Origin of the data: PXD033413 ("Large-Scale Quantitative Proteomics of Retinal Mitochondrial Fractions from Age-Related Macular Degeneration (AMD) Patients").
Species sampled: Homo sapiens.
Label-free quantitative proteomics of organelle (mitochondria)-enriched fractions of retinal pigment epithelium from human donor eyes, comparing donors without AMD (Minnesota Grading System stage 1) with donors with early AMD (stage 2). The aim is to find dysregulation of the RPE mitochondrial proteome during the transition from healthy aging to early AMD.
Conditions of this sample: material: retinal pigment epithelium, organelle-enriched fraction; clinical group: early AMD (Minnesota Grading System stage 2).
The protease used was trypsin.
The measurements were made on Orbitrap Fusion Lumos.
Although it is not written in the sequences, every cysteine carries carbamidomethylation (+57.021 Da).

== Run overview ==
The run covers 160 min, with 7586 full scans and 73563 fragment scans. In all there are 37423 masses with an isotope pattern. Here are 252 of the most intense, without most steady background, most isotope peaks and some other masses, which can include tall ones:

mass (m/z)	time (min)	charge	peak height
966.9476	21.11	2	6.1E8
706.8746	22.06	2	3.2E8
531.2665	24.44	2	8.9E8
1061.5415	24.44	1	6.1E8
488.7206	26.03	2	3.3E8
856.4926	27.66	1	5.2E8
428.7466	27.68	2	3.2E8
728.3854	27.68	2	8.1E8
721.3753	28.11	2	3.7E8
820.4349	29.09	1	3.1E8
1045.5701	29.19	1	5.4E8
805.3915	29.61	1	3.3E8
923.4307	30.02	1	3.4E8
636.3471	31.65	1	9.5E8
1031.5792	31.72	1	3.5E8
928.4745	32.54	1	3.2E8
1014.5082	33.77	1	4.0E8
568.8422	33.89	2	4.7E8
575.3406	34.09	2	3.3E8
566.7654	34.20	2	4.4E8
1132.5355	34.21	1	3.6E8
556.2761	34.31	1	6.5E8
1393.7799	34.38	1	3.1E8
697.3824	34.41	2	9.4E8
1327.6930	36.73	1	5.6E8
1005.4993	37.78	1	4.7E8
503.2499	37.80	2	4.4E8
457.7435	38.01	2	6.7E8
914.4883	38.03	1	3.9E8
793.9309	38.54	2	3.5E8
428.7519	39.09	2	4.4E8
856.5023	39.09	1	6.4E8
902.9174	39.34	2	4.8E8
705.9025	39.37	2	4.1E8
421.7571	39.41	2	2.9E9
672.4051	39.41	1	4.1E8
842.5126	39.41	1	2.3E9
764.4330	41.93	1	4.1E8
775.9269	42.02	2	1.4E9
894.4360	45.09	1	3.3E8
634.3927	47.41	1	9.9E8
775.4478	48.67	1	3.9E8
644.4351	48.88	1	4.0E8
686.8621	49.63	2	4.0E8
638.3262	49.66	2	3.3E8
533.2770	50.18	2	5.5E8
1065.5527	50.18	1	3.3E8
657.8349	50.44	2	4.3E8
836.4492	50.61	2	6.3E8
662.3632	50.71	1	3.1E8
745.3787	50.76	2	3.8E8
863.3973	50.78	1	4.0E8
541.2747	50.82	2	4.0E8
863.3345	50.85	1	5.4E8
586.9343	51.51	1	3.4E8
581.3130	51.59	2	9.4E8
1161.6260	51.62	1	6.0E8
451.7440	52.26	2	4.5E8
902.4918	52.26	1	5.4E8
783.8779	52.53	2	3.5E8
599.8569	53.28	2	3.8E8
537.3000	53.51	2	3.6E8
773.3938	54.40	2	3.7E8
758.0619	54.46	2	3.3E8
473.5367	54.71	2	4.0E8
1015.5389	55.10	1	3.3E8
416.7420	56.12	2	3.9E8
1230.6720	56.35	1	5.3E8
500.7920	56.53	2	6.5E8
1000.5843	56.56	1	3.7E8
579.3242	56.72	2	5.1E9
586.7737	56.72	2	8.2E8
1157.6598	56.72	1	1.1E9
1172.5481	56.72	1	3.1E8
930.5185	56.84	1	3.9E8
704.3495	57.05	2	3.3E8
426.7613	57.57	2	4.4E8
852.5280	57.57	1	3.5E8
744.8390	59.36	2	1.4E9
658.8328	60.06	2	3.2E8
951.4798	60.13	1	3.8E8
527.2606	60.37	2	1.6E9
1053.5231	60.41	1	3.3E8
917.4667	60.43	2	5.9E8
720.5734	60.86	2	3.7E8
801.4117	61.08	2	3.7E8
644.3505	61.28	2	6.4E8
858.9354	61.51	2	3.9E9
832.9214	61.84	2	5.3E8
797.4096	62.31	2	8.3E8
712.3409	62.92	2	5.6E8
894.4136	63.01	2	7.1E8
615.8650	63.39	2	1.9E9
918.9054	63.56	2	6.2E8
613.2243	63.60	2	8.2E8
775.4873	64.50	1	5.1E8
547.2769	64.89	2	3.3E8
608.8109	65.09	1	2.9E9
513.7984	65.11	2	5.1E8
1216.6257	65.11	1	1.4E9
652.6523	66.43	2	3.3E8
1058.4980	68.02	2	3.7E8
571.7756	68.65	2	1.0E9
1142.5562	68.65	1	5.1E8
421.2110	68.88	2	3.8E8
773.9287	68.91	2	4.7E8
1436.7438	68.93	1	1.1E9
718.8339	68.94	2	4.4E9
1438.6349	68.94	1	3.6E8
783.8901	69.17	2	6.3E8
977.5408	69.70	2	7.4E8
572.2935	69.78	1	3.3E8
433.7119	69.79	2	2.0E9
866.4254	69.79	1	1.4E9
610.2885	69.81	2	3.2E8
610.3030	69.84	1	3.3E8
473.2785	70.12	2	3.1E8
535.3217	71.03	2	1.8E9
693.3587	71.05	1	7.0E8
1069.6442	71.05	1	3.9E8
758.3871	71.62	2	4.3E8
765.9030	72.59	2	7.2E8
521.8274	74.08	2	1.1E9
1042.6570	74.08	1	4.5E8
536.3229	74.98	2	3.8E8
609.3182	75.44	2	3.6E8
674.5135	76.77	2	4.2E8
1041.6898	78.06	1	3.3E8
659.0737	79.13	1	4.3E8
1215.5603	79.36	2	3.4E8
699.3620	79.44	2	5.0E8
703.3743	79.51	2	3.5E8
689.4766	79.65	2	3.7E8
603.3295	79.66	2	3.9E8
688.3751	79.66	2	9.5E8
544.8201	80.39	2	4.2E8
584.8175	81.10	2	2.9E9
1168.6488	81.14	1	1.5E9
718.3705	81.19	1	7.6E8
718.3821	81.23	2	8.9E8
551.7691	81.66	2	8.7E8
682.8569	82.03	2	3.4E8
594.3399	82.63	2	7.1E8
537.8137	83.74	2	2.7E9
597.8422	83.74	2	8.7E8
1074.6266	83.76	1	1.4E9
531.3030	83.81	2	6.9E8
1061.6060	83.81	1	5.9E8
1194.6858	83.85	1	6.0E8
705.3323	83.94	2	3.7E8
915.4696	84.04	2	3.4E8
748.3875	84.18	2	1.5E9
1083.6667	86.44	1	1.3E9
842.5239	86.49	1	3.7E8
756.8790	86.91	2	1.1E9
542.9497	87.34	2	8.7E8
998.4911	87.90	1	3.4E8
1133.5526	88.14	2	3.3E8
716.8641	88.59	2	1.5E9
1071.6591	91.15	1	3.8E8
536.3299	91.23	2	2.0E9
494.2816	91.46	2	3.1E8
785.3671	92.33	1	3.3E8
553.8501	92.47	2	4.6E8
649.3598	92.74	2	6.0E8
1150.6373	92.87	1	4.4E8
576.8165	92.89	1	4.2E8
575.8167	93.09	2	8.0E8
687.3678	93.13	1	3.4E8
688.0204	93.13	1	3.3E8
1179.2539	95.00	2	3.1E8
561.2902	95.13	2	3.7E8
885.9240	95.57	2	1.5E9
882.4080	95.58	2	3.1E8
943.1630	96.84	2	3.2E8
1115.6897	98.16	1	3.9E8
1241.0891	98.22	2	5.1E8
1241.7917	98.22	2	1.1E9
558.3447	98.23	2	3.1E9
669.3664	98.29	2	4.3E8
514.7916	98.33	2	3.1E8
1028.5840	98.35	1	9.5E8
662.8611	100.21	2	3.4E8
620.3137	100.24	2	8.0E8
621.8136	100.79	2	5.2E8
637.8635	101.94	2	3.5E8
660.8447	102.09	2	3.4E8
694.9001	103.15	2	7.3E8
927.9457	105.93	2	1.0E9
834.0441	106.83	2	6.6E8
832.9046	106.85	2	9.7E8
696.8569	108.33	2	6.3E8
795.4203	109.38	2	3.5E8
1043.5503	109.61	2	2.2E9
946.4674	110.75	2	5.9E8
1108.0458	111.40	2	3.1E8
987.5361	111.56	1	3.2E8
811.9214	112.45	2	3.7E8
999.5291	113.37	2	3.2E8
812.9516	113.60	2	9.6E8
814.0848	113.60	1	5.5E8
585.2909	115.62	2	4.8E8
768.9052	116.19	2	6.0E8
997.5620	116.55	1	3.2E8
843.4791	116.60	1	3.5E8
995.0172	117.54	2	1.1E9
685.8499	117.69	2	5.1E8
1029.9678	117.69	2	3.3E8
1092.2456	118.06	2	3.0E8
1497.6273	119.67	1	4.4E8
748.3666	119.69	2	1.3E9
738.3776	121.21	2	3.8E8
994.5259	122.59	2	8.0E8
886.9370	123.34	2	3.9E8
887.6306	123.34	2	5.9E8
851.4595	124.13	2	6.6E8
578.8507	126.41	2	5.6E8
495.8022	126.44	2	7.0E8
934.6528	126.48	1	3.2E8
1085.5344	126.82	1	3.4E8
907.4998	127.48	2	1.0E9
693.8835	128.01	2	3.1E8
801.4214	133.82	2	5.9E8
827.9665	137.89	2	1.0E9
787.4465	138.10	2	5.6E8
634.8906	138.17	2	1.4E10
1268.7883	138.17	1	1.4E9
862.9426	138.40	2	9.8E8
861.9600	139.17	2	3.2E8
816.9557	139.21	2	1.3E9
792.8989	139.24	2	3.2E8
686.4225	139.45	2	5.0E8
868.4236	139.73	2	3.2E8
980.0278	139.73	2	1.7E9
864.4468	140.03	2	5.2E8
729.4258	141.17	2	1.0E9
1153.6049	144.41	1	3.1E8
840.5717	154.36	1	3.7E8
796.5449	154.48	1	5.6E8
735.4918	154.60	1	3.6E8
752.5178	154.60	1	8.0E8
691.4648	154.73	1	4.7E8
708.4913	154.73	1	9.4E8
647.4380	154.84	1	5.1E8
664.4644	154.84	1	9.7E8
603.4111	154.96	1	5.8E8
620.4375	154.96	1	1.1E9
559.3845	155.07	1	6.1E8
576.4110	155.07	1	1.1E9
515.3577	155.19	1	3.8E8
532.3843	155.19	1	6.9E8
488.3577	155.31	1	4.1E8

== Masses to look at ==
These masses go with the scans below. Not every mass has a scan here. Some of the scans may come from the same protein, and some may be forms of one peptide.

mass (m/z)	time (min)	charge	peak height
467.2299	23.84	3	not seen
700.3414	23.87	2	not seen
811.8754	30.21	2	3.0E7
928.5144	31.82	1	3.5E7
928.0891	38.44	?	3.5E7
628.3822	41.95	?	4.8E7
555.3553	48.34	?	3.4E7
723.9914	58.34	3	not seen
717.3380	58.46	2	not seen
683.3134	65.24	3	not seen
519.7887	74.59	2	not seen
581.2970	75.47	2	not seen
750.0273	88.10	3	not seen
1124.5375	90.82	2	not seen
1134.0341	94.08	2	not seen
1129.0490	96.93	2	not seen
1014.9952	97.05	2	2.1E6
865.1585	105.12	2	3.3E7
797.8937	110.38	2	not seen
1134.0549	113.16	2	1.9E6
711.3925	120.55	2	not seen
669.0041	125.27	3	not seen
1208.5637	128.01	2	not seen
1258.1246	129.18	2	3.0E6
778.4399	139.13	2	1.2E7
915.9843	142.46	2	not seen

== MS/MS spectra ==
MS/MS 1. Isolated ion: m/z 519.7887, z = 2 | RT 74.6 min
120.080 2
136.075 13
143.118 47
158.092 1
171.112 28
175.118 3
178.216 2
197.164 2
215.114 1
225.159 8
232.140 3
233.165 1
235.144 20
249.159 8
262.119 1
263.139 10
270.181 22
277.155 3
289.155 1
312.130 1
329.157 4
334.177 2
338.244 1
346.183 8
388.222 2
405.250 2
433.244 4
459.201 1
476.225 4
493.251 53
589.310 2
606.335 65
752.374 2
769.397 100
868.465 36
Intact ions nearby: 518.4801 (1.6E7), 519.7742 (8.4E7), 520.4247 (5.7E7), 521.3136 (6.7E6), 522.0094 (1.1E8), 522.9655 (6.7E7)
Shortlist:
1. GIVYIFNGR 99%
From: Integrin alpha-V (ITGAV, P06756)
Ions assigned:
120.080 2 F immonium
136.075 13 Y immonium
143.118 47 a(2)
158.092 1 y(1)-NH3
171.112 28 b(2)
175.118 3 y(1)
178.216 2 unassigned
197.164 2 unassigned
215.114 1 y(2)-NH3
225.159 8 unassigned
232.140 3 y(2)
233.165 1 unassigned
235.144 20 int(VY-CO)
249.159 8 int(YI-CO)
262.119 1 int(FN)
263.139 10 int(VY)
270.181 22 b(3)
277.155 3 int(YI)
289.155 1 unassigned
312.130 1 unassigned
329.157 4 y(3)-NH3
334.177 2 unassigned
338.244 1 unassigned
346.183 8 y(3)
388.222 2 unassigned
405.250 2 a(4)
433.244 4 b(4)
459.201 1 unassigned
476.225 4 y(4)-NH3
493.251 53 y(4)
589.310 2 y(5)-NH3
606.335 65 y(5)
752.374 2 y(6)-NH3
769.397 100 y(6)
868.465 36 y(7)

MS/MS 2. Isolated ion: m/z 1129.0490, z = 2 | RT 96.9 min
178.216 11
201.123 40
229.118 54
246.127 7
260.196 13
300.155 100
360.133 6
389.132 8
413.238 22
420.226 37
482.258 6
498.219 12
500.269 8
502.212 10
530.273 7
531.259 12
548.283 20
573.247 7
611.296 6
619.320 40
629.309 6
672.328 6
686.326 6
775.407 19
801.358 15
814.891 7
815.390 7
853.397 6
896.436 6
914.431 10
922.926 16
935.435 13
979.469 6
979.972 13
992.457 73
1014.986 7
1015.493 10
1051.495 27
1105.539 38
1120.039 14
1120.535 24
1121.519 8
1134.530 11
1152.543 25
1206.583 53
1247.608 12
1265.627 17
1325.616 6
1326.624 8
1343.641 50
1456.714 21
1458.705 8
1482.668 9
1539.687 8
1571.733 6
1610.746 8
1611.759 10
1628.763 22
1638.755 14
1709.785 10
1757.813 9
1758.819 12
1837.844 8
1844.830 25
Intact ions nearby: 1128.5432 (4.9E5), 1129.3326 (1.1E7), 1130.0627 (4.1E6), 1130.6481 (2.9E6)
Shortlist:
1. DLALSEGDIHTLGCGVAQCLK 99%
From: Integrin alpha-V (ITGAV, P06756)
Ions assigned:
178.216 11 unassigned
201.123 40 a(2)
229.118 54 b(2)
246.127 7 unassigned
260.196 13 y(2)
300.155 100 b(3)
360.133 6 int(AQC)
389.132 8 unassigned
413.238 22 b(4)
420.226 37 y(3)
482.258 6 b(5)-H2O
498.219 12 unassigned
500.269 8 b(5)
502.212 10 unassigned
530.273 7 y(4)-H2O
531.259 12 y(4)-NH3
548.283 20 y(4)
573.247 7 unassigned
611.296 6 b(6)-H2O
619.320 40 y(5)
629.309 6 b(6)
672.328 6 y(12)^2+
686.326 6 b(7)
775.407 19 y(7)
801.358 15 b(8)
814.891 7 y(15)^2+
815.390 7 y(15)^2+ M+1
853.397 6 unassigned
896.436 6 b(9)-H2O
914.431 10 b(9)
922.926 16 y(17)^2+
935.435 13 y(8)
979.469 6 y(18)^2+
979.972 13 y(18)^2+ M+1
992.457 73 y(9)
1014.986 7 y(19)^2+
1015.493 10 y(19)^2+ M+1
1051.495 27 b(10)
1105.539 38 y(10)
1120.039 14 prec-H2O^2+
1120.535 24 prec-NH3^2+
1121.519 8 unassigned
1134.530 11 b(11)-H2O
1152.543 25 b(11)
1206.583 53 y(11)
1247.608 12 b(12)-H2O
1265.627 17 b(12)
1325.616 6 y(12)-H2O
1326.624 8 y(12)-NH3
1343.641 50 y(12)
1456.714 21 y(13)
1458.705 8 unassigned
1482.668 9 b(14)
1539.687 8 b(15)
1571.733 6 y(14)
1610.746 8 y(15)-H2O
1611.759 10 y(15)-NH3
1628.763 22 y(15)
1638.755 14 b(16)
1709.785 10 b(17)
1757.813 9 y(16)
1758.819 12 y(16) M+1
1837.844 8 b(18)
1844.830 25 y(17)

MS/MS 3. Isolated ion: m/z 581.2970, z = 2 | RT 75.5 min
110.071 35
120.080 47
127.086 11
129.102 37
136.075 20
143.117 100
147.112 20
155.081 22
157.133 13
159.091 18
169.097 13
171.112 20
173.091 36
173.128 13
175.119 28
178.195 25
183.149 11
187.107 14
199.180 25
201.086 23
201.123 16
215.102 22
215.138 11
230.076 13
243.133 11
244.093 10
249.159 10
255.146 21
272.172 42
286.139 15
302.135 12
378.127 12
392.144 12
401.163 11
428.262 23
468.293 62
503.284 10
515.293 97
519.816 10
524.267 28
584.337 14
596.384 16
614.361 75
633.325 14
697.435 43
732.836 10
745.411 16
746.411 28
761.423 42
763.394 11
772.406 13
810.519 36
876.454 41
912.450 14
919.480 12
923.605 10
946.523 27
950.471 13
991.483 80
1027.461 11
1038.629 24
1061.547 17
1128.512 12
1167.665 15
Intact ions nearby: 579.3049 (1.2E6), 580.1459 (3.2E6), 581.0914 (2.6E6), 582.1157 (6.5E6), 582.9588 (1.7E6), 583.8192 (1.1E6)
Shortlist:
1. GIDDFVSGVPR 99%
From: Integrin alpha-V (ITGAV, P06756)
Ions assigned:
110.071 35 unassigned
120.080 47 F immonium
127.086 11 unassigned
129.102 37 unassigned
136.075 20 unassigned
143.117 100 a(2)
147.112 20 unassigned
155.081 22 unassigned
157.133 13 unassigned
159.091 18 unassigned
169.097 13 int(VS-H2O)
171.112 20 b(2)
173.091 36 unassigned
173.128 13 unassigned
175.119 28 y(1)
178.195 25 unassigned
183.149 11 unassigned
187.107 14 int(VS)
199.180 25 unassigned
201.086 23 unassigned
201.123 16 unassigned
215.102 22 unassigned
215.138 11 unassigned
230.076 13 unassigned
243.133 11 unassigned
244.093 10 unassigned
249.159 10 unassigned
255.146 21 y(2)-NH3
272.172 42 y(2)
286.139 15 b(3)
302.135 12 unassigned
378.127 12 int(DDF)
392.144 12 unassigned
401.163 11 b(4)
428.262 23 y(4)
468.293 62 unassigned
503.284 10 unassigned
515.293 97 y(5)
519.816 10 unassigned
524.267 28 unassigned
584.337 14 unassigned
596.384 16 unassigned
614.361 75 y(6)
633.325 14 unassigned
697.435 43 unassigned
732.836 10 unassigned
745.411 16 unassigned
746.411 28 unassigned
761.423 42 y(7)
763.394 11 unassigned
772.406 13 unassigned
810.519 36 unassigned
876.454 41 y(8)
912.450 14 unassigned
919.480 12 unassigned
923.605 10 unassigned
946.523 27 unassigned
950.471 13 unassigned
991.483 80 y(9)
1027.461 11 unassigned
1038.629 24 unassigned
1061.547 17 unassigned
1128.512 12 unassigned
1167.665 15 unassigned

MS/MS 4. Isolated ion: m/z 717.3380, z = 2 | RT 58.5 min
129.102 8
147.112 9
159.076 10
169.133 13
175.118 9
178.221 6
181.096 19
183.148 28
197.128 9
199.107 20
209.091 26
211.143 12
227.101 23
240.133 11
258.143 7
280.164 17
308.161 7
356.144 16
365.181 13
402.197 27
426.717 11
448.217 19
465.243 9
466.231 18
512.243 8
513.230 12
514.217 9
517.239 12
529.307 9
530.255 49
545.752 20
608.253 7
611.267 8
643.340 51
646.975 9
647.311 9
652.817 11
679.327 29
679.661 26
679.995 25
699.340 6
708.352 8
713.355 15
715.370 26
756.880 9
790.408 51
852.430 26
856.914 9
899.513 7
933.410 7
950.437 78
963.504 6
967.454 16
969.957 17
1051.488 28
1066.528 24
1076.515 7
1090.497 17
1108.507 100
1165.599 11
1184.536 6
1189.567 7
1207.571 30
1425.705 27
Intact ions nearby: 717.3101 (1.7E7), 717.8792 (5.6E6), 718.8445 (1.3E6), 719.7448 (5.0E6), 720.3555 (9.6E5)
Shortlist:
1. EPVGTCFLQD[Dehydrated]GTK 65%
2. EPVGTCFLQDGT[Dehydrated]K 25%
From: Integrin alpha-V (ITGAV, P06756)
Ions assigned (top candidate):
129.102 8 y(1)-H2O
147.112 9 y(1)
159.076 10 int(GT)
169.133 13 int(PV-CO)
175.118 9 unassigned
178.221 6 unassigned
181.096 19 unassigned
183.148 28 unassigned
197.128 9 int(PV)
199.107 20 a(2)
209.091 26 b(2)-H2O
211.143 12 unassigned
227.101 23 b(2)
240.133 11 int(VGT-H2O)
258.143 7 int(VGT)
280.164 17 unassigned
308.161 7 b(3)-H2O
356.144 16 unassigned
365.181 13 b(4)-H2O
402.197 27 y(4)
426.717 11 unassigned
448.217 19 unassigned
465.243 9 unassigned
466.231 18 b(5)-H2O
512.243 8 y(5)-H2O
513.230 12 y(5)-NH3
514.217 9 unassigned
517.239 12 y(9)-H2O^2+
529.307 9 unassigned
530.255 49 y(5)
545.752 20 y(10)-H2O^2+
608.253 7 unassigned
611.267 8 unassigned
643.340 51 y(6)
646.975 9 unassigned
647.311 9 unassigned
652.817 11 y(12)^2+
679.327 29 unassigned
679.661 26 unassigned
679.995 25 unassigned
699.340 6 unassigned
708.352 8 unassigned
713.355 15 unassigned
715.370 26 unassigned
756.880 9 unassigned
790.408 51 y(7)
852.430 26 unassigned
856.914 9 unassigned
899.513 7 unassigned
933.410 7 y(8)-NH3
950.437 78 y(8)
963.504 6 unassigned
967.454 16 unassigned
969.957 17 unassigned
1051.488 28 y(9)
1066.528 24 unassigned
1076.515 7 unassigned
1090.497 17 y(10)-H2O
1108.507 100 y(10)
1165.599 11 unassigned
1184.536 6 unassigned
1189.567 7 y(11)-H2O
1207.571 30 y(11)
1425.705 27 unassigned

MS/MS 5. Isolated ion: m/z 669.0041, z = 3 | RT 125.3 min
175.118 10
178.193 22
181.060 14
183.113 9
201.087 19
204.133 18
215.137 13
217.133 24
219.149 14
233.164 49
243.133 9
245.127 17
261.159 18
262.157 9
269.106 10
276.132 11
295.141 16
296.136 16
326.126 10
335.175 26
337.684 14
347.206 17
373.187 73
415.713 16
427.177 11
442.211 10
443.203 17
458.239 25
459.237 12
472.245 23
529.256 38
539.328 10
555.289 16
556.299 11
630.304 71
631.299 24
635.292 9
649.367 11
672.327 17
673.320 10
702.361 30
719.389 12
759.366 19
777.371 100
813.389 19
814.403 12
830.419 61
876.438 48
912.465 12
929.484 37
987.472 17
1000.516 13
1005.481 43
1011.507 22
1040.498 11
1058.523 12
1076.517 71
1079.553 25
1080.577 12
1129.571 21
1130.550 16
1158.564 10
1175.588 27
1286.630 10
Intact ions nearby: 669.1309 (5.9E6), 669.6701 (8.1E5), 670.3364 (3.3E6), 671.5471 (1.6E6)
Shortlist:
1. FLS[Dehydrated]QPFQVAEVFTGHMGK 85%
From: ATP synthase F(1) complex subunit beta, mitochondrial (ATP5F1B, P06576)
Ions assigned:
175.118 10 unassigned
178.193 22 unassigned
181.060 14 unassigned
183.113 9 int(LS[Dehydrated])
201.087 19 int(AE)
204.133 18 y(2)
215.137 13 unassigned
217.133 24 int(PF-CO)
219.149 14 unassigned
233.164 49 a(2)
243.133 9 unassigned
245.127 17 int(PF)
261.159 18 b(2)
262.157 9 unassigned
269.106 10 int(HM)
276.132 11 int(FQ)
295.141 16 int(S[Dehydrated]QP)
296.136 16 int(TGH)
326.126 10 int(GHM)
335.175 26 y(3)
337.684 14 unassigned
347.206 17 unassigned
373.187 73 int(QPF)
415.713 16 unassigned
427.177 11 int(TGHM)
442.211 10 int(S[Dehydrated]QPF)
443.203 17 int(FTGH)
458.239 25 b(4)
459.237 12 unassigned
472.245 23 unassigned
529.256 38 y(5)
539.328 10 unassigned
555.289 16 b(5)
556.299 11 unassigned
630.304 71 y(6)
631.299 24 unassigned
635.292 9 unassigned
649.367 11 unassigned
672.327 17 unassigned
673.320 10 unassigned
702.361 30 b(6)
719.389 12 unassigned
759.366 19 y(7)-H2O
777.371 100 y(7)
813.389 19 b(7)-NH3
814.403 12 unassigned
830.419 61 b(7)
876.438 48 y(8)
912.465 12 b(8)-NH3
929.484 37 b(8)
987.472 17 y(9)-H2O
1000.516 13 b(9)
1005.481 43 y(9)
1011.507 22 unassigned
1040.498 11 unassigned
1058.523 12 unassigned
1076.517 71 y(10)
1079.553 25 unassigned
1080.577 12 unassigned
1129.571 21 b(10)
1130.550 16 unassigned
1158.564 10 y(11)-NH3
1175.588 27 y(11)
1286.630 10 y(12)-NH3

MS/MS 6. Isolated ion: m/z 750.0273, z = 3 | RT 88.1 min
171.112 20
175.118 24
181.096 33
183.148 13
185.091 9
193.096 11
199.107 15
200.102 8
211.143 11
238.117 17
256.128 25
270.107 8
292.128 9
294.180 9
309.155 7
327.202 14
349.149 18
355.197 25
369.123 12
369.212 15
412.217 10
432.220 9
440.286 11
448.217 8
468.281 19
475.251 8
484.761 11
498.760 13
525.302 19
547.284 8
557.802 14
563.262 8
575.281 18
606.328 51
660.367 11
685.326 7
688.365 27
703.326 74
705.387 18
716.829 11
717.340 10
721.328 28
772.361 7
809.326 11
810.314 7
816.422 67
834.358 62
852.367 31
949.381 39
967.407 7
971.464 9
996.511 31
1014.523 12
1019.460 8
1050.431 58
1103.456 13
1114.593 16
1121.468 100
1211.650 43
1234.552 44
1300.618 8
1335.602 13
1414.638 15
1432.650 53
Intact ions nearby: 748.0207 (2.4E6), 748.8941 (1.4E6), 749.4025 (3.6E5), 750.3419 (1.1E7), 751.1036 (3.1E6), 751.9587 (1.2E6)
Shortlist: not identified

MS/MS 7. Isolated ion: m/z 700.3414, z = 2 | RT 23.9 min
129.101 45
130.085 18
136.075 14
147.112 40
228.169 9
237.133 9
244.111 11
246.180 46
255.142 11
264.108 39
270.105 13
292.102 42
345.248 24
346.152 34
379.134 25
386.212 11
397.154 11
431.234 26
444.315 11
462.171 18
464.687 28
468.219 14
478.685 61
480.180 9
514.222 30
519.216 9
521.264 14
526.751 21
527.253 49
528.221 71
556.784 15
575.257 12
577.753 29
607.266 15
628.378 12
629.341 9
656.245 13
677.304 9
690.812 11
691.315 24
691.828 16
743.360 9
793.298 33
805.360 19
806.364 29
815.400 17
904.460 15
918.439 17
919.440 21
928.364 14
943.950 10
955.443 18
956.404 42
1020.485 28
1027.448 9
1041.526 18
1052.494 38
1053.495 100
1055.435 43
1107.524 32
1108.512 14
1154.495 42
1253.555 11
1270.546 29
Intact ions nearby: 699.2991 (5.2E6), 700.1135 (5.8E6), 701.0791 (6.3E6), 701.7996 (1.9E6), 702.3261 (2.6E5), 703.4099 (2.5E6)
Shortlist:
1. ASEAHCHYVVVK 99%
From: Peroxisomal acyl-coenzyme A oxidase 1 (ACOX1, Q15067)
Ions assigned:
129.101 45 y(1)-H2O
130.085 18 y(1)-NH3
136.075 14 Y immonium
147.112 40 y(1)
228.169 9 y(2)-H2O
237.133 9 unassigned
244.111 11 unassigned
246.180 46 y(2)
255.142 11 unassigned
264.108 39 unassigned
270.105 13 b(3)-H2O
292.102 42 unassigned
345.248 24 y(3)
346.152 34 unassigned
379.134 25 unassigned
386.212 11 unassigned
397.154 11 b(7)^2+
431.234 26 unassigned
444.315 11 y(4)
462.171 18 unassigned
464.687 28 unassigned
468.219 14 unassigned
478.685 61 b(8)^2+
480.180 9 unassigned
514.222 30 unassigned
519.216 9 b(9)-H2O^2+
521.264 14 y(8)^2+
526.751 21 unassigned
527.253 49 unassigned
528.221 71 b(9)^2+
556.784 15 y(9)^2+
575.257 12 unassigned
577.753 29 b(10)^2+
607.266 15 unassigned
628.378 12 unassigned
629.341 9 unassigned
656.245 13 b(6)
677.304 9 unassigned
690.812 11 unassigned
691.315 24 unassigned
691.828 16 prec-NH3^2+
743.360 9 unassigned
793.298 33 b(7)
805.360 19 unassigned
806.364 29 unassigned
815.400 17 unassigned
904.460 15 y(7)
918.439 17 unassigned
919.440 21 unassigned
928.364 14 unassigned
943.950 10 unassigned
955.443 18 unassigned
956.404 42 unassigned
1020.485 28 unassigned
1027.448 9 unassigned
1041.526 18 y(8)
1052.494 38 unassigned
1053.495 100 unassigned
1055.435 43 b(9)
1107.524 32 unassigned
1108.512 14 unassigned
1154.495 42 b(10)
1253.555 11 b(11)
1270.546 29 unassigned
Probable second peptide in the scan: KGCPPDDIENPR, charge 2, m/z 699.33; its peaks: b(3) at 346.152, y(3) at 386.212, y(6) at 743.360, y(8) at 955.443, y(9) at 1052.494

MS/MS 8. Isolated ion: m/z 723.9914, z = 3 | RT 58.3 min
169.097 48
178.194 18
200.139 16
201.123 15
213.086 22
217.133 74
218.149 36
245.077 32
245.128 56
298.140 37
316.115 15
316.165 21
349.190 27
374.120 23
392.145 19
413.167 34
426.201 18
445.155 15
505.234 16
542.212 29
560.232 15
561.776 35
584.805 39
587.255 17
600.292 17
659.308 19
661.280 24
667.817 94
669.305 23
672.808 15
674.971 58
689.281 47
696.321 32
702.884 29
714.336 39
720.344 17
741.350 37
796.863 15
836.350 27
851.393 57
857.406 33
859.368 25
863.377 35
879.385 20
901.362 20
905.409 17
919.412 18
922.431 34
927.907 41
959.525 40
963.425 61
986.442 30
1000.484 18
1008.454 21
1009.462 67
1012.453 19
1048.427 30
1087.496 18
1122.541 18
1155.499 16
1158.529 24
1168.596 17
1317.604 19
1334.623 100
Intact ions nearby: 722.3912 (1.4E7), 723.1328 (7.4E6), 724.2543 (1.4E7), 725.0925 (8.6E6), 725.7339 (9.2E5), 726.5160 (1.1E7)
Shortlist:
1. FPAEDEFPDLSAHNNHMAK 99%
From: Creatine kinase B-type (CKB, P12277)
Ions assigned:
169.097 48 int(PA)
178.194 18 unassigned
200.139 16 y(2)-H2O
201.123 15 y(2)-NH3
213.086 22 int(PD)
217.133 74 a(2)
218.149 36 y(2)
245.077 32 int(ED)
245.128 56 b(2)
298.140 37 int(PAE)
316.115 15 int(AED)
316.165 21 b(3)
349.190 27 y(3)
374.120 23 int(EDE)
392.145 19 int(DEF)
413.167 34 int(PAED)
426.201 18 y(7)^2+
445.155 15 int(AEDE)
505.234 16 y(9)^2+
542.212 29 int(PAEDE)
560.232 15 b(5)
561.776 35 y(10)^2+
584.805 39 unassigned
587.255 17 unassigned
600.292 17 y(5)
659.308 19 y(12)-NH3^2+
661.280 24 a(6)
667.817 94 y(12)^2+
669.305 23 unassigned
672.808 15 unassigned
674.971 58 y(18)^3+
689.281 47 b(6)
696.321 32 unassigned
702.884 29 unassigned
714.336 39 y(6)
720.344 17 unassigned
741.350 37 y(13)^2+
796.863 15 y(14)-H2O^2+
836.350 27 b(7)
851.393 57 y(7)
857.406 33 unassigned
859.368 25 unassigned
863.377 35 y(15)^2+
879.385 20 unassigned
901.362 20 unassigned
905.409 17 y(8)-NH3
919.412 18 unassigned
922.431 34 y(8)
927.907 41 y(16)^2+
959.525 40 unassigned
963.425 61 y(17)^2+
986.442 30 unassigned
1000.484 18 unassigned
1008.454 21 unassigned
1009.462 67 y(9)
1012.453 19 unassigned
1048.427 30 b(9)
1087.496 18 unassigned
1122.541 18 y(10)
1155.499 16 unassigned
1158.529 24 unassigned
1168.596 17 unassigned
1317.604 19 y(12)-NH3
1334.623 100 y(12)

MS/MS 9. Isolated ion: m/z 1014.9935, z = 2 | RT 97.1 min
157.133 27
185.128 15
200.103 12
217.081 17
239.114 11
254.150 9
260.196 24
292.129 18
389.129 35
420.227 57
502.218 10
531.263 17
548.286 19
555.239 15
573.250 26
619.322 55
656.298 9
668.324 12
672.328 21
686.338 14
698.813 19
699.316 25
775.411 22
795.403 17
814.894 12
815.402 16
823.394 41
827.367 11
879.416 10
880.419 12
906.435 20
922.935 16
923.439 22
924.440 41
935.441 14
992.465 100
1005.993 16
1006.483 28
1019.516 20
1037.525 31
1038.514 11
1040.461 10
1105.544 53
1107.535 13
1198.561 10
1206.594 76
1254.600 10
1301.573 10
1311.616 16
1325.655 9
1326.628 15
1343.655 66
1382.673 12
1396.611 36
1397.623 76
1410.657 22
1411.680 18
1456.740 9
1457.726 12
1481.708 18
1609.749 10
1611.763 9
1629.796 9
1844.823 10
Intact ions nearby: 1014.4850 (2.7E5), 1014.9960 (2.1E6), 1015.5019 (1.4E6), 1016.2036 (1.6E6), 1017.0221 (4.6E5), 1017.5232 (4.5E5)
Relative to scan 2, this peptide measures about 228.11 Da lighter. Shared peaks include scan 2's y(9), y(10), y(11), y(12), y(12)^2+, y(13), y(15)^2+ and y(17)^2+. Shifted by that mass: that scan's b(4) to 185.128 (b(2) here), b(8) to 573.250 (b(6) here), b(10) to 823.394 (b(8) here), b(11) to 924.440 (b(9) here), b(12) to 1037.525 (b(10) here).
Shortlist:
1. ALSEGDIHTLGCGVAQCLK 99%
From: Integrin alpha-V (ITGAV, P06756)
Ions assigned:
157.133 27 a(2)
185.128 15 b(2)
200.103 12 int(AQ)
217.081 17 int(SE)
239.114 11 int(HT)
254.150 9 b(3)-H2O
260.196 24 y(2)
292.129 18 unassigned
389.129 35 int(SEGD)
420.227 57 y(3)
502.218 10 unassigned
531.263 17 y(4)-NH3
548.286 19 y(4)
555.239 15 b(6)-H2O
573.250 26 b(6)
619.322 55 y(5)
656.298 9 b(13)^2+
668.324 12 b(7)-H2O
672.328 21 y(12)^2+
686.338 14 b(7)
698.813 19 unassigned
699.316 25 unassigned
775.411 22 y(7)
795.403 17 a(8)
814.894 12 y(15)^2+
815.402 16 y(15)^2+ M+1
823.394 41 b(8)
827.367 11 unassigned
879.416 10 y(16)^2+
880.419 12 unassigned
906.435 20 b(9)-H2O
922.935 16 y(17)^2+
923.439 22 y(17)^2+ M+1
924.440 41 b(9)
935.441 14 y(8)
992.465 100 y(9)
1005.993 16 prec-H2O^2+
1006.483 28 prec-NH3^2+
1019.516 20 b(10)-H2O
1037.525 31 b(10)
1038.514 11 unassigned
1040.461 10 unassigned
1105.544 53 y(10)
1107.535 13 unassigned
1198.561 10 unassigned
1206.594 76 y(11)
1254.600 10 unassigned
1301.573 10 unassigned
1311.616 16 unassigned
1325.655 9 y(12)-H2O
1326.628 15 y(12)-NH3
1343.655 66 y(12)
1382.673 12 a(14)
1396.611 36 unassigned
1397.623 76 unassigned
1410.657 22 b(14)
1411.680 18 unassigned
1456.740 9 y(13)
1457.726 12 unassigned
1481.708 18 b(15)
1609.749 10 b(16)
1611.763 9 y(15)-NH3
1629.796 9 unassigned
1844.823 10 unassigned

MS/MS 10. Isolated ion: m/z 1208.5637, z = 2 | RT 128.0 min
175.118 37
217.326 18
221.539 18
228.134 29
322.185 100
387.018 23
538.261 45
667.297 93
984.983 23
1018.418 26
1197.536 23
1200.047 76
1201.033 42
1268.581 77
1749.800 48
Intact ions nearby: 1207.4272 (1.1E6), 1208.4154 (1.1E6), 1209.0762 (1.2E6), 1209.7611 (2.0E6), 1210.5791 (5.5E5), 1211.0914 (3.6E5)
Shortlist:
1. GGLMQCEELIAYLRDESEFR 90%
From: Integrin alpha-V (ITGAV, P06756)
Ions assigned:
175.118 37 y(1)
217.326 18 unassigned
221.539 18 unassigned
228.134 29 b(3)
322.185 100 y(2)
387.018 23 unassigned
538.261 45 y(4)
667.297 93 y(5)
984.983 23 unassigned
1018.418 26 b(9)
1197.536 23 y(9)-NH3
1200.047 76 prec-NH3^2+
1201.033 42 unassigned
1268.581 77 y(10)-NH3
1749.800 48 b(15)

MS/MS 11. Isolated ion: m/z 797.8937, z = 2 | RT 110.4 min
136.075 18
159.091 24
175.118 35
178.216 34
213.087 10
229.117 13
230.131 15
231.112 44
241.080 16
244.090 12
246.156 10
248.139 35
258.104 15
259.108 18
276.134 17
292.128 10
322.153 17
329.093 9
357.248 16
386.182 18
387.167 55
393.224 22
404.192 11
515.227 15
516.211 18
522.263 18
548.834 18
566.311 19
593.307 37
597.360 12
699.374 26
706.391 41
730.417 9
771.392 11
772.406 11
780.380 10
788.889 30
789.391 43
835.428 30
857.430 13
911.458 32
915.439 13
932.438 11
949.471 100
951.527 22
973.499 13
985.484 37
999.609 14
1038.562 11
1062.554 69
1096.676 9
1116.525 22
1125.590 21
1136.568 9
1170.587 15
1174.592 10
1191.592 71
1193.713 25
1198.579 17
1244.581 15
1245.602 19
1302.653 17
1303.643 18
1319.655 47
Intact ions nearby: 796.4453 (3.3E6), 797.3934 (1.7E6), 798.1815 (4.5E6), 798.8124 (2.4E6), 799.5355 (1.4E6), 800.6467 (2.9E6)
Shortlist:
1. QFQELNELAEFAR 99%
From: Calcium release-activated calcium channel protein 1 (ORAI1, Q96D31)
Ions assigned:
136.075 18 unassigned
159.091 24 unassigned
175.118 35 y(1)
178.216 34 unassigned
213.087 10 unassigned
229.117 13 unassigned
230.131 15 unassigned
231.112 44 unassigned
241.080 16 unassigned
244.090 12 int(NE)
246.156 10 y(2)
248.139 35 a(2)
258.104 15 unassigned
259.108 18 b(2)-NH3
276.134 17 b(2)
292.128 10 unassigned
322.153 17 unassigned
329.093 9 unassigned
357.248 16 unassigned
386.182 18 b(3)-H2O
387.167 55 b(3)-NH3
393.224 22 y(3)
404.192 11 b(3)
515.227 15 b(4)-H2O
516.211 18 b(4)-NH3
522.263 18 y(4)
548.834 18 unassigned
566.311 19 unassigned
593.307 37 y(5)
597.360 12 unassigned
699.374 26 unassigned
706.391 41 y(6)
730.417 9 unassigned
771.392 11 unassigned
772.406 11 unassigned
780.380 10 unassigned
788.889 30 prec-H2O^2+
789.391 43 prec-NH3^2+
835.428 30 y(7)
857.430 13 unassigned
911.458 32 unassigned
915.439 13 unassigned
932.438 11 y(8)-NH3
949.471 100 y(8)
951.527 22 unassigned
973.499 13 unassigned
985.484 37 unassigned
999.609 14 unassigned
1038.562 11 unassigned
1062.554 69 y(9)
1096.676 9 unassigned
1116.525 22 unassigned
1125.590 21 unassigned
1136.568 9 unassigned
1170.587 15 unassigned
1174.592 10 unassigned
1191.592 71 y(10)
1193.713 25 unassigned
1198.579 17 unassigned
1244.581 15 unassigned
1245.602 19 unassigned
1302.653 17 unassigned
1303.643 18 unassigned
1319.655 47 y(11)
Probable second peptide in the scan: WYQMGAYQPFFR, charge 2, m/z 797.37; its peaks: y(4) at 566.311, y(6) at 857.430, y(8) at 985.484, y(9) at 1116.525, y(10) at 1244.581

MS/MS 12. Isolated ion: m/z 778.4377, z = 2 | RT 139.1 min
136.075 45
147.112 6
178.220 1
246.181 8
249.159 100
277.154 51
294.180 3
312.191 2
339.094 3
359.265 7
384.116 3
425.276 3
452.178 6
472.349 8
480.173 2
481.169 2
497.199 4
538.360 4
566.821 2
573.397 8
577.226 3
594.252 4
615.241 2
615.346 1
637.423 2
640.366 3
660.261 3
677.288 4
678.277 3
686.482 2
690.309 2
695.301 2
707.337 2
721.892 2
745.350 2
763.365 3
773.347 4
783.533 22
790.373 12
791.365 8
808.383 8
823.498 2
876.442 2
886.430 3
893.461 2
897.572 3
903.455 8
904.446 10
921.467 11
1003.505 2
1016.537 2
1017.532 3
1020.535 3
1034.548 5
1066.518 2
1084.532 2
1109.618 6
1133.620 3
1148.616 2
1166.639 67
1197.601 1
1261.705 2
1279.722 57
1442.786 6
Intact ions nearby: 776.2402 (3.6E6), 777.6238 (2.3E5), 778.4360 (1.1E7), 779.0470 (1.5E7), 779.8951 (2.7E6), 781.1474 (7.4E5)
Shortlist:
1. IYIGD[Dehydrated]DNPLTLIVK 45%
2. IYIGDD[Dehydrated]NPLTLIVK 45%
From: Integrin alpha-V (ITGAV, P06756)
Ions assigned (top candidate):
136.075 45 Y immonium
147.112 6 y(1)
178.220 1 unassigned
246.181 8 y(2)
249.159 100 a(2)
277.154 51 b(2)
294.180 3 int(PLT-H2O)
312.191 2 int(PLT)
339.094 3 unassigned
359.265 7 y(3)
384.116 3 int(GD[Dehydrated]DN)
425.276 3 int(PLTL)
452.178 6 unassigned
472.349 8 y(4)
480.173 2 unassigned
481.169 2 unassigned
497.199 4 unassigned
538.360 4 int(PLTLI)
566.821 2 unassigned
573.397 8 y(5)
577.226 3 unassigned
594.252 4 unassigned
615.241 2 unassigned
615.346 1 unassigned
637.423 2 int(PLTLIV)
640.366 3 y(12)^2+
660.261 3 unassigned
677.288 4 unassigned
678.277 3 unassigned
686.482 2 y(6)
690.309 2 unassigned
695.301 2 unassigned
707.337 2 unassigned
721.892 2 y(13)^2+
745.350 2 a(7)
763.365 3 unassigned
773.347 4 b(7)
783.533 22 y(7)
790.373 12 unassigned
791.365 8 unassigned
808.383 8 unassigned
823.498 2 unassigned
876.442 2 unassigned
886.430 3 unassigned
893.461 2 unassigned
897.572 3 y(8)
903.455 8 unassigned
904.446 10 unassigned
921.467 11 unassigned
1003.505 2 unassigned
1016.537 2 unassigned
1017.532 3 unassigned
1020.535 3 unassigned
1034.548 5 unassigned
1066.518 2 b(10)-H2O
1084.532 2 b(10)
1109.618 6 y(10)
1133.620 3 unassigned
1148.616 2 unassigned
1166.639 67 y(11)
1197.601 1 unassigned
1261.705 2 y(12)-H2O
1279.722 57 y(12)
1442.786 6 y(13)

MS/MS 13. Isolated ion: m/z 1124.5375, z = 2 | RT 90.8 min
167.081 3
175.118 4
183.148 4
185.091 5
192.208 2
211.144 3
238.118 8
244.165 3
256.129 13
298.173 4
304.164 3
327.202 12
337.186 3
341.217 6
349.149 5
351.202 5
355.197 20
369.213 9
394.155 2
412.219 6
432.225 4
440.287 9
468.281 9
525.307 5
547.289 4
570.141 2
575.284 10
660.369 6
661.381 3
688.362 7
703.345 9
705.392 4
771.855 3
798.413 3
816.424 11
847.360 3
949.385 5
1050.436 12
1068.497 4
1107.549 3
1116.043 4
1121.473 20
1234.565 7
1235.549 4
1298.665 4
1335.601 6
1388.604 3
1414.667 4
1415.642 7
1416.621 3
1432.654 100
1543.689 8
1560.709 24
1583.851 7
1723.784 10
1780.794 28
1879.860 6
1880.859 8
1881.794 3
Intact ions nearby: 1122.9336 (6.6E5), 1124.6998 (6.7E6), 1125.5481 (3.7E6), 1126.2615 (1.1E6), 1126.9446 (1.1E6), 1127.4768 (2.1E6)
Shortlist:
1. IPSAVGYQPTLATD[Dehydrated]MGTMQER 60%
2. IPSAVGYQPTLATDMGT[Dehydrated]MQER 25%
From: ATP synthase F(1) complex subunit beta, mitochondrial (ATP5F1B, P06576)
Ions assigned (top candidate):
167.081 3 int(PS-H2O)
175.118 4 y(1)
183.148 4 a(2)
185.091 5 int(PS)
192.208 2 unassigned
211.144 3 b(2)
238.118 8 int(PSA-H2O)
244.165 3 unassigned
256.129 13 int(PSA)
298.173 4 b(3)
304.164 3 y(2)
327.202 12 unassigned
337.186 3 unassigned
341.217 6 a(4)
349.149 5 int(GYQ)
351.202 5 b(4)-H2O
355.197 20 int(PSAV)
369.213 9 b(4)
394.155 2 unassigned
412.219 6 int(PSAVG)
432.225 4 y(3)
440.287 9 a(5)
468.281 9 b(5)
525.307 5 b(6)
547.289 4 unassigned
570.141 2 unassigned
575.284 10 int(PSAVGY)
660.369 6 a(7)
661.381 3 unassigned
688.362 7 b(7)
703.345 9 unassigned
705.392 4 unassigned
771.855 3 y(14)-H2O^2+
798.413 3 b(8)-H2O
816.424 11 b(8)
847.360 3 unassigned
949.385 5 y(8)
1050.436 12 y(9)
1068.497 4 unassigned
1107.549 3 unassigned
1116.043 4 prec-NH3^2+
1121.473 20 y(10)
1234.565 7 y(11)
1235.549 4 unassigned
1298.665 4 unassigned
1335.601 6 y(12)
1388.604 3 unassigned
1414.667 4 y(13)-H2O
1415.642 7 y(13)-NH3
1416.621 3 unassigned
1432.654 100 y(13)
1543.689 8 y(14)-NH3
1560.709 24 y(14)
1583.851 7 unassigned
1723.784 10 y(15)
1780.794 28 y(16)
1879.860 6 y(17)
1880.859 8 y(17) M+1
1881.794 3 unassigned

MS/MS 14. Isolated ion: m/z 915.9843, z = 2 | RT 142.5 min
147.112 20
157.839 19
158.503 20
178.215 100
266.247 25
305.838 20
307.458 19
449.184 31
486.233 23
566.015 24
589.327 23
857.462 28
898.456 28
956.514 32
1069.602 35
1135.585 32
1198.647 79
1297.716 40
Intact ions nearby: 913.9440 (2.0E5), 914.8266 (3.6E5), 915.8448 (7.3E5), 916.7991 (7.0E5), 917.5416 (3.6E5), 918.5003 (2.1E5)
Shortlist:
1. LGFSEVELVQMVVD[Dehydrated]GVK 35%
From: Creatine kinase B-type (CKB, P12277), if the peptide is right
Ions assigned:
147.112 20 y(1)
157.839 19 unassigned
158.503 20 unassigned
178.215 100 unassigned
266.247 25 unassigned
305.838 20 unassigned
307.458 19 unassigned
449.184 31 unassigned
486.233 23 unassigned
566.015 24 unassigned
589.327 23 unassigned
857.462 28 y(8)
898.456 28 unassigned
956.514 32 y(9)
1069.602 35 y(10)
1135.585 32 unassigned
1198.647 79 y(11)
1297.716 40 y(12)

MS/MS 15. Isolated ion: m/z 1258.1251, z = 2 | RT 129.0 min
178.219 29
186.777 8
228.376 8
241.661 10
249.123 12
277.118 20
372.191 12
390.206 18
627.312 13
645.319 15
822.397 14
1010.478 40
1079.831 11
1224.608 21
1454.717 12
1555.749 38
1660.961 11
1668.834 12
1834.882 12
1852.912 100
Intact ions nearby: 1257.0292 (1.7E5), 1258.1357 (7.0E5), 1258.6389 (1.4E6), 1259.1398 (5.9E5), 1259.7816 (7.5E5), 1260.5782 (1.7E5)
Shortlist:
1. EFIATTPSITTETISTTMENSLK 90%
From: Band 4.1-like protein 1 (EPB41L1, Q9H4G0)
Ions assigned:
178.219 29 unassigned
186.777 8 unassigned
228.376 8 unassigned
241.661 10 unassigned
249.123 12 a(2)
277.118 20 b(2)
372.191 12 b(3)-H2O
390.206 18 b(3)
627.312 13 unassigned
645.319 15 b(6)-H2O
822.397 14 y(7)
1010.478 40 y(9)
1079.831 11 unassigned
1224.608 21 y(11)
1454.717 12 y(13)
1555.749 38 y(14)
1660.961 11 unassigned
1668.834 12 y(15)
1834.882 12 y(17)-H2O
1852.912 100 y(17)

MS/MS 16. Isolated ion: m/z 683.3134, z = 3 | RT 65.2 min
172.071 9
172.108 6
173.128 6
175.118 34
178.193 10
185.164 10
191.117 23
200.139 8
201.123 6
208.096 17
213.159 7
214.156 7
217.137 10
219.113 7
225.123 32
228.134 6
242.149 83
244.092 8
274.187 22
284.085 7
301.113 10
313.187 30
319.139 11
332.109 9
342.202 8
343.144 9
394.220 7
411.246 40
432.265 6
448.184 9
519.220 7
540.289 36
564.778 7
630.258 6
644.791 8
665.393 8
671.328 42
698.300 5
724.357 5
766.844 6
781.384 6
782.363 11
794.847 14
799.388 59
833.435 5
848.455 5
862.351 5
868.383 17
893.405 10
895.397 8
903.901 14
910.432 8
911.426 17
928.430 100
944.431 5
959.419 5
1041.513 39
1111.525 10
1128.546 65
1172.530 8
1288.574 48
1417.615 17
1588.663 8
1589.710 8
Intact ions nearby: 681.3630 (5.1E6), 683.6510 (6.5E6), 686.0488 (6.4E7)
Shortlist:
1. LQAFGNECSIEQMEHVR 99%
From: Coiled-coil domain-containing protein 28A (CCDC28A, Q8IWP9)
Ions assigned:
172.071 9 int(GN)
172.108 6 unassigned
173.128 6 int(SI-CO)
175.118 34 y(1)
178.193 10 unassigned
185.164 10 unassigned
191.117 23 int(AF-CO)
200.139 8 unassigned
201.123 6 int(SI)
208.096 17 unassigned
213.159 7 unassigned
214.156 7 a(2)
217.137 10 unassigned
219.113 7 int(AF)
225.123 32 b(2)-NH3
228.134 6 unassigned
242.149 83 b(2)
244.092 8 int(NE)
274.187 22 y(2)
284.085 7 unassigned
301.113 10 int(GNE)
313.187 30 b(3)
319.139 11 int(FGN)
332.109 9 unassigned
342.202 8 unassigned
343.144 9 unassigned
394.220 7 y(3)-NH3
411.246 40 y(3)
432.265 6 unassigned
448.184 9 int(FGNE)
519.220 7 unassigned
540.289 36 y(4)
564.778 7 y(9)^2+
630.258 6 unassigned
644.791 8 y(10)^2+
665.393 8 unassigned
671.328 42 y(5)
698.300 5 unassigned
724.357 5 unassigned
766.844 6 unassigned
781.384 6 y(6)-H2O
782.363 11 y(6)-NH3
794.847 14 y(13)^2+
799.388 59 y(6)
833.435 5 unassigned
848.455 5 unassigned
862.351 5 unassigned
868.383 17 y(14)^2+
893.405 10 unassigned
895.397 8 unassigned
903.901 14 y(15)^2+
910.432 8 unassigned
911.426 17 unassigned
928.430 100 y(7)
944.431 5 unassigned
959.419 5 y(16)-NH3^2+
1041.513 39 y(8)
1111.525 10 y(9)-NH3
1128.546 65 y(9)
1172.530 8 unassigned
1288.574 48 y(10)
1417.615 17 y(11)
1588.663 8 unassigned
1589.710 8 unassigned

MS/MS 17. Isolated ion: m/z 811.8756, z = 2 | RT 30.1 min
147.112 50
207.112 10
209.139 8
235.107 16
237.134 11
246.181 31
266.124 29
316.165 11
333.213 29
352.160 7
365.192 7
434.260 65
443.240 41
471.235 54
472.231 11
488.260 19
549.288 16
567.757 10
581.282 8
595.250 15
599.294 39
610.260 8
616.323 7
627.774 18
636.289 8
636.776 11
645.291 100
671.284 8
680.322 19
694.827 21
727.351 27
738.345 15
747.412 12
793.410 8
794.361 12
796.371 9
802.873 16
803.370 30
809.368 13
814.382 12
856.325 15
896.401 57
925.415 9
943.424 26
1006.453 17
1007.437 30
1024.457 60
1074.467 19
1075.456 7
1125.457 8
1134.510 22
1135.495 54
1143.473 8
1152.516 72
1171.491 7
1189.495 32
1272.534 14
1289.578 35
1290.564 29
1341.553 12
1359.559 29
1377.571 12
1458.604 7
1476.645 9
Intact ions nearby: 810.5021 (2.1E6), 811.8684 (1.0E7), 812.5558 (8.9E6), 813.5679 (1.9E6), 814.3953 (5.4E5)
Shortlist:
1. FSVHQQSEMDTSVK 99%
From: Integrin alpha-V (ITGAV, P06756)
Ions assigned:
147.112 50 y(1)
207.112 10 a(2)
209.139 8 int(VH-CO)
235.107 16 b(2)
237.134 11 int(VH)
246.181 31 y(2)
266.124 29 int(HQ)
316.165 11 b(3)-H2O
333.213 29 y(3)
352.160 7 unassigned
365.192 7 int(VHQ)
434.260 65 y(4)
443.240 41 a(4)
471.235 54 b(4)
472.231 11 unassigned
488.260 19 unassigned
549.288 16 y(5)
567.757 10 y(10)-H2O^2+
581.282 8 b(5)-H2O
595.250 15 b(10)^2+
599.294 39 b(5)
610.260 8 unassigned
616.323 7 unassigned
627.774 18 unassigned
636.289 8 y(11)-H2O^2+
636.776 11 unassigned
645.291 100 y(11)^2+
671.284 8 unassigned
680.322 19 y(6)
694.827 21 y(12)^2+
727.351 27 b(6)
738.345 15 y(13)^2+
747.412 12 unassigned
793.410 8 unassigned
794.361 12 unassigned
796.371 9 b(7)-H2O
802.873 16 prec-H2O^2+
803.370 30 prec-NH3^2+
809.368 13 y(7)
814.382 12 b(7)
856.325 15 unassigned
896.401 57 y(8)
925.415 9 b(8)-H2O
943.424 26 b(8)
1006.453 17 y(9)-H2O
1007.437 30 y(9)-NH3
1024.457 60 y(9)
1074.467 19 b(9)
1075.456 7 unassigned
1125.457 8 unassigned
1134.510 22 y(10)-H2O
1135.495 54 y(10)-NH3
1143.473 8 unassigned
1152.516 72 y(10)
1171.491 7 b(10)-H2O
1189.495 32 b(10)
1272.534 14 b(11)-H2O
1289.578 35 y(11)
1290.564 29 unassigned
1341.553 12 unassigned
1359.559 29 b(12)-H2O
1377.571 12 b(12)
1458.604 7 unassigned
1476.645 9 b(13)

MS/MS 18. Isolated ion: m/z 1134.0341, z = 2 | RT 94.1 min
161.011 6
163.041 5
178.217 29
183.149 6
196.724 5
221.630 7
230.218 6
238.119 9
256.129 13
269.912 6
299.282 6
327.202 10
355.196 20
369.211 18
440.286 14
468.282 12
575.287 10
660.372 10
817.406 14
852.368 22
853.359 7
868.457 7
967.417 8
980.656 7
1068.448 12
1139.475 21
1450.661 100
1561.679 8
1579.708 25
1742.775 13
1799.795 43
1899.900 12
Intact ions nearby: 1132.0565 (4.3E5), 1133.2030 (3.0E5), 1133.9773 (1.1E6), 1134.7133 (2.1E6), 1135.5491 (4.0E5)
Shortlist:
1. IPSAVGYQ[Deamidated]PTLATDMGTMQER 90%
From: ATP synthase F(1) complex subunit beta, mitochondrial (ATP5F1B, P06576)
Ions assigned:
161.011 6 unassigned
163.041 5 unassigned
178.217 29 unassigned
183.149 6 a(2)
196.724 5 unassigned
221.630 7 unassigned
230.218 6 unassigned
238.119 9 int(PSA-H2O)
256.129 13 int(PSA)
269.912 6 unassigned
299.282 6 unassigned
327.202 10 unassigned
355.196 20 int(PSAV)
369.211 18 b(4)
440.286 14 a(5)
468.282 12 b(5)
575.287 10 unassigned
660.372 10 unassigned
817.406 14 b(8)
852.368 22 y(7)
853.359 7 unassigned
868.457 7 unassigned
967.417 8 unassigned
980.656 7 unassigned
1068.448 12 y(9)
1139.475 21 y(10)
1450.661 100 y(13)
1561.679 8 y(14)-H2O
1579.708 25 y(14)
1742.775 13 y(15)
1799.795 43 y(16)
1899.900 12 unassigned

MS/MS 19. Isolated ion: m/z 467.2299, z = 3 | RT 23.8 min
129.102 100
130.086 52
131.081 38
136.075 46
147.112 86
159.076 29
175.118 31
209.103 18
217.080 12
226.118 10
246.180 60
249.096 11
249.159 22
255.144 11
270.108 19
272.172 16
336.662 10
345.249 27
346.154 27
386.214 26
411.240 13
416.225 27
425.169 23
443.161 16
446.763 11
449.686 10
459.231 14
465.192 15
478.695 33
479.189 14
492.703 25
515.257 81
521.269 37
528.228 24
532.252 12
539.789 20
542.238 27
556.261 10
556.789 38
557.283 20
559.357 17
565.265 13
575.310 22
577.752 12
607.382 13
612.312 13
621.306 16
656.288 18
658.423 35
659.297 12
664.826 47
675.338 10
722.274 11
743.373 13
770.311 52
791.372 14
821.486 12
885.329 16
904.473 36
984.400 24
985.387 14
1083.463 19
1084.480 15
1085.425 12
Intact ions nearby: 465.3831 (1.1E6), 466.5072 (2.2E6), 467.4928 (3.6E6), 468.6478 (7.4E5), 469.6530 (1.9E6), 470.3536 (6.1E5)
The same neutral mass as scan 7, in a different charge state and at about the same time. The peaks in common include that scan's b(9)^2+, b(10)^2+, y(1), y(2), y(3), y(7), y(8)^2+ and y(9)^2+.
Shortlist:
1. ASEAHCHYVVVK 99%
From: Peroxisomal acyl-coenzyme A oxidase 1 (ACOX1, Q15067)
Ions assigned:
129.102 100 y(1)-H2O
130.086 52 y(1)-NH3
131.081 38 a(2)
136.075 46 Y immonium
147.112 86 y(1)
159.076 29 b(2)
175.118 31 unassigned
209.103 18 unassigned
217.080 12 unassigned
226.118 10 unassigned
246.180 60 y(2)
249.096 11 unassigned
249.159 22 unassigned
255.144 11 unassigned
270.108 19 b(3)-H2O
272.172 16 unassigned
336.662 10 unassigned
345.249 27 y(3)
346.154 27 unassigned
386.214 26 unassigned
411.240 13 unassigned
416.225 27 unassigned
425.169 23 unassigned
443.161 16 unassigned
446.763 11 unassigned
449.686 10 unassigned
459.231 14 unassigned
465.192 15 unassigned
478.695 33 b(8)^2+
479.189 14 unassigned
492.703 25 unassigned
515.257 81 unassigned
521.269 37 y(8)^2+
528.228 24 b(9)^2+
532.252 12 unassigned
539.789 20 unassigned
542.238 27 unassigned
556.261 10 unassigned
556.789 38 y(9)^2+
557.283 20 unassigned
559.357 17 unassigned
565.265 13 unassigned
575.310 22 unassigned
577.752 12 b(10)^2+
607.382 13 y(5)
612.312 13 y(10)-H2O^2+
621.306 16 y(10)^2+
656.288 18 unassigned
658.423 35 unassigned
659.297 12 unassigned
664.826 47 y(11)^2+
675.338 10 unassigned
722.274 11 unassigned
743.373 13 unassigned
770.311 52 unassigned
791.372 14 unassigned
821.486 12 unassigned
885.329 16 unassigned
904.473 36 y(7)
984.400 24 unassigned
985.387 14 unassigned
1083.463 19 unassigned
1084.480 15 unassigned
1085.425 12 unassigned

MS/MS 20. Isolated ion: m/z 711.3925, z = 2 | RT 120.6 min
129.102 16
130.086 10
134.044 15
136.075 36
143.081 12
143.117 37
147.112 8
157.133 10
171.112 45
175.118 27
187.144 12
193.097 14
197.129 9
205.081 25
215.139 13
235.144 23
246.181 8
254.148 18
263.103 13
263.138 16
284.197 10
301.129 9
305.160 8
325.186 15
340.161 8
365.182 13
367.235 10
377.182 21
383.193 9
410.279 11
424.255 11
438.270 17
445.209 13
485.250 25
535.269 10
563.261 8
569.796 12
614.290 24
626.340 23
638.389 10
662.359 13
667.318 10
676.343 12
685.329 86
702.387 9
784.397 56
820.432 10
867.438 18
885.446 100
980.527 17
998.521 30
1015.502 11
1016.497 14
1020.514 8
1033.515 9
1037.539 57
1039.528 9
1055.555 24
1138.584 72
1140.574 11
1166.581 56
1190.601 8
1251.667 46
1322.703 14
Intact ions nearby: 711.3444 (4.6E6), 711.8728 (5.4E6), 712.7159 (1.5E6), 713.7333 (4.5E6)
Shortlist:
1. VALTGLT[Dehydrated]VAEYFR 65%
2. VALT[Dehydrated]GLTVAEYFR 5%
From: ATP synthase F(1) complex subunit beta, mitochondrial (ATP5F1B, P06576), if the peptide is right
Ions assigned (top candidate):
129.102 16 unassigned
130.086 10 unassigned
134.044 15 unassigned
136.075 36 Y immonium
143.081 12 unassigned
143.117 37 a(2)
147.112 8 unassigned
157.133 10 unassigned
171.112 45 b(2)
175.118 27 y(1)
187.144 12 int(LT-CO)
193.097 14 unassigned
197.129 9 int(LT[Dehydrated])
205.081 25 unassigned
215.139 13 int(LT)
235.144 23 unassigned
246.181 8 unassigned
254.148 18 int(GLT[Dehydrated])
263.103 13 unassigned
263.138 16 unassigned
284.197 10 b(3)
301.129 9 unassigned
305.160 8 y(2)-NH3
325.186 15 unassigned
340.161 8 unassigned
365.182 13 unassigned
367.235 10 b(4)-H2O
377.182 21 unassigned
383.193 9 int(T[Dehydrated]VAE)
410.279 11 unassigned
424.255 11 b(5)-H2O
438.270 17 unassigned
445.209 13 unassigned
485.250 25 y(3)
535.269 10 unassigned
563.261 8 unassigned
569.796 12 y(10)^2+
614.290 24 y(4)
626.340 23 y(11)^2+
638.389 10 b(7)
662.359 13 unassigned
667.318 10 y(5)-H2O
676.343 12 unassigned
685.329 86 y(5)
702.387 9 prec-H2O^2+
784.397 56 y(6)
820.432 10 unassigned
867.438 18 y(7)
885.446 100 unassigned
980.527 17 y(8)
998.521 30 unassigned
1015.502 11 unassigned
1016.497 14 unassigned
1020.514 8 y(9)-NH3
1033.515 9 unassigned
1037.539 57 y(9)
1039.528 9 unassigned
1055.555 24 unassigned
1138.584 72 y(10)
1140.574 11 unassigned
1166.581 56 unassigned
1190.601 8 unassigned
1251.667 46 y(11)
1322.703 14 y(12)

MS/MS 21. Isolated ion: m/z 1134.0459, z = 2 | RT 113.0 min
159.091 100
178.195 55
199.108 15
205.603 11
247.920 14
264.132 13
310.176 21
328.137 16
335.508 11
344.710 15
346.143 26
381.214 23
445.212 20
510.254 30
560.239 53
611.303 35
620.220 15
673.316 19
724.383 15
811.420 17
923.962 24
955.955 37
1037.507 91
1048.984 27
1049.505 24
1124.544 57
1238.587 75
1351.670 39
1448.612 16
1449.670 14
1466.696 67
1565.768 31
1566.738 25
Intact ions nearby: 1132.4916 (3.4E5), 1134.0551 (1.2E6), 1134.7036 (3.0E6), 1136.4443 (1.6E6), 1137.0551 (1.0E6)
Shortlist:
1. AVWPTM[Oxidation]VDINSPESLTEAYK 90%
2. AVWP[Oxidation]TMVDINSPESLTEAYK 5%
From: Peroxisomal acyl-coenzyme A oxidase 1 (ACOX1, Q15067)
Ions assigned (top candidate):
159.091 100 W immonium
178.195 55 unassigned
199.108 15 int(PT)
205.603 11 unassigned
247.920 14 unassigned
264.132 13 unassigned
310.176 21 y(2)
328.137 16 unassigned
335.508 11 unassigned
344.710 15 unassigned
346.143 26 int(PTM[Oxidation])
381.214 23 y(3)
445.212 20 int(PTM[Oxidation]V)
510.254 30 y(4)
560.239 53 int(PTM[Oxidation]VD)
611.303 35 y(5)
620.220 15 unassigned
673.316 19 int(PTM[Oxidation]VDI)
724.383 15 y(6)
811.420 17 y(7)
923.962 24 unassigned
955.955 37 y(17)^2+
1037.507 91 y(9)
1048.984 27 y(18)^2+
1049.505 24 unassigned
1124.544 57 y(10)
1238.587 75 y(11)
1351.670 39 y(12)
1448.612 16 unassigned
1449.670 14 y(13)-NH3
1466.696 67 y(13)
1565.768 31 y(14)
1566.738 25 unassigned

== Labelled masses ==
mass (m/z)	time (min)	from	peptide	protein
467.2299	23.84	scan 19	ASEAHCHYVVVK	ACOX1
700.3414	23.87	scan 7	ASEAHCHYVVVK	ACOX1
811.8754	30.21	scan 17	FSVHQQSEMDTSVK	ITGAV
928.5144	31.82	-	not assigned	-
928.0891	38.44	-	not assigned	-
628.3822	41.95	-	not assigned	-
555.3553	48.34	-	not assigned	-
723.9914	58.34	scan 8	FPAEDEFPDLSAHNNHMAK	CKB
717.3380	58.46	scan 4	EPVGTCFLQD[Dehydrated]GTK (site uncertain)	ITGAV
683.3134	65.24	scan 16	LQAFGNECSIEQMEHVR	CCDC28A
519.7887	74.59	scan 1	GIVYIFNGR	ITGAV
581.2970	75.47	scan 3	GIDDFVSGVPR	ITGAV
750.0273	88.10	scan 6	not assigned	-
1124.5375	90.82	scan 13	IPSAVGYQPTLATD[Dehydrated]MGTMQER (site uncertain)	ATP5F1B
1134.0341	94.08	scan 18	IPSAVGYQ[Deamidated]PTLATDMGTMQER	ATP5F1B
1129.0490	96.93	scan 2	DLALSEGDIHTLGCGVAQCLK	ITGAV
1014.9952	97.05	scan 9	ALSEGDIHTLGCGVAQCLK	ITGAV
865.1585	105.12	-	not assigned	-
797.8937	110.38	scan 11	QFQELNELAEFAR	ORAI1
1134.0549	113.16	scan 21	AVWPTM[Oxidation]VDINSPESLTEAYK (site uncertain)	ACOX1
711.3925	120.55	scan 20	VALTGLT[Dehydrated]VAEYFR (uncertain)	ATP5F1B, if the peptide is right
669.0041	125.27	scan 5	FLS[Dehydrated]QPFQVAEVFTGHMGK	ATP5F1B
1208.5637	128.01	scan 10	GGLMQCEELIAYLRDESEFR	ITGAV
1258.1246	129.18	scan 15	EFIATTPSITTETISTTMENSLK	EPB41L1
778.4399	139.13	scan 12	IYIGD[Dehydrated]DNPLTLIVK (site uncertain)	ITGAV
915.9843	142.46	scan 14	LGFSEVELVQMVVD[Dehydrated]GVK (only a guess)	CKB, if the peptide is right

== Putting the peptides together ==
- Scans 1, 2, 3, 4, 9, 10, 12 and 17: 8 peptides of Integrin alpha-V (ITGAV, P06756). These scans cover residues 153-165, 265-275, 401-409, 560-579, 647-660, 729-742 and 891-911 of its 1048 residues.
- Scans 5, 13 and 18: 2 peptides of ATP synthase F(1) complex subunit beta, mitochondrial (ATP5F1B, P06576). These scans cover residues 325-345 and 463-480 of its 529 residues. Scan 20 may belong here too.
- Scans 7, 19 and 21: 2 peptides of Peroxisomal acyl-coenzyme A oxidase 1 (ACOX1, Q15067). These scans cover residues 469-488 and 526-537 of its 660 residues.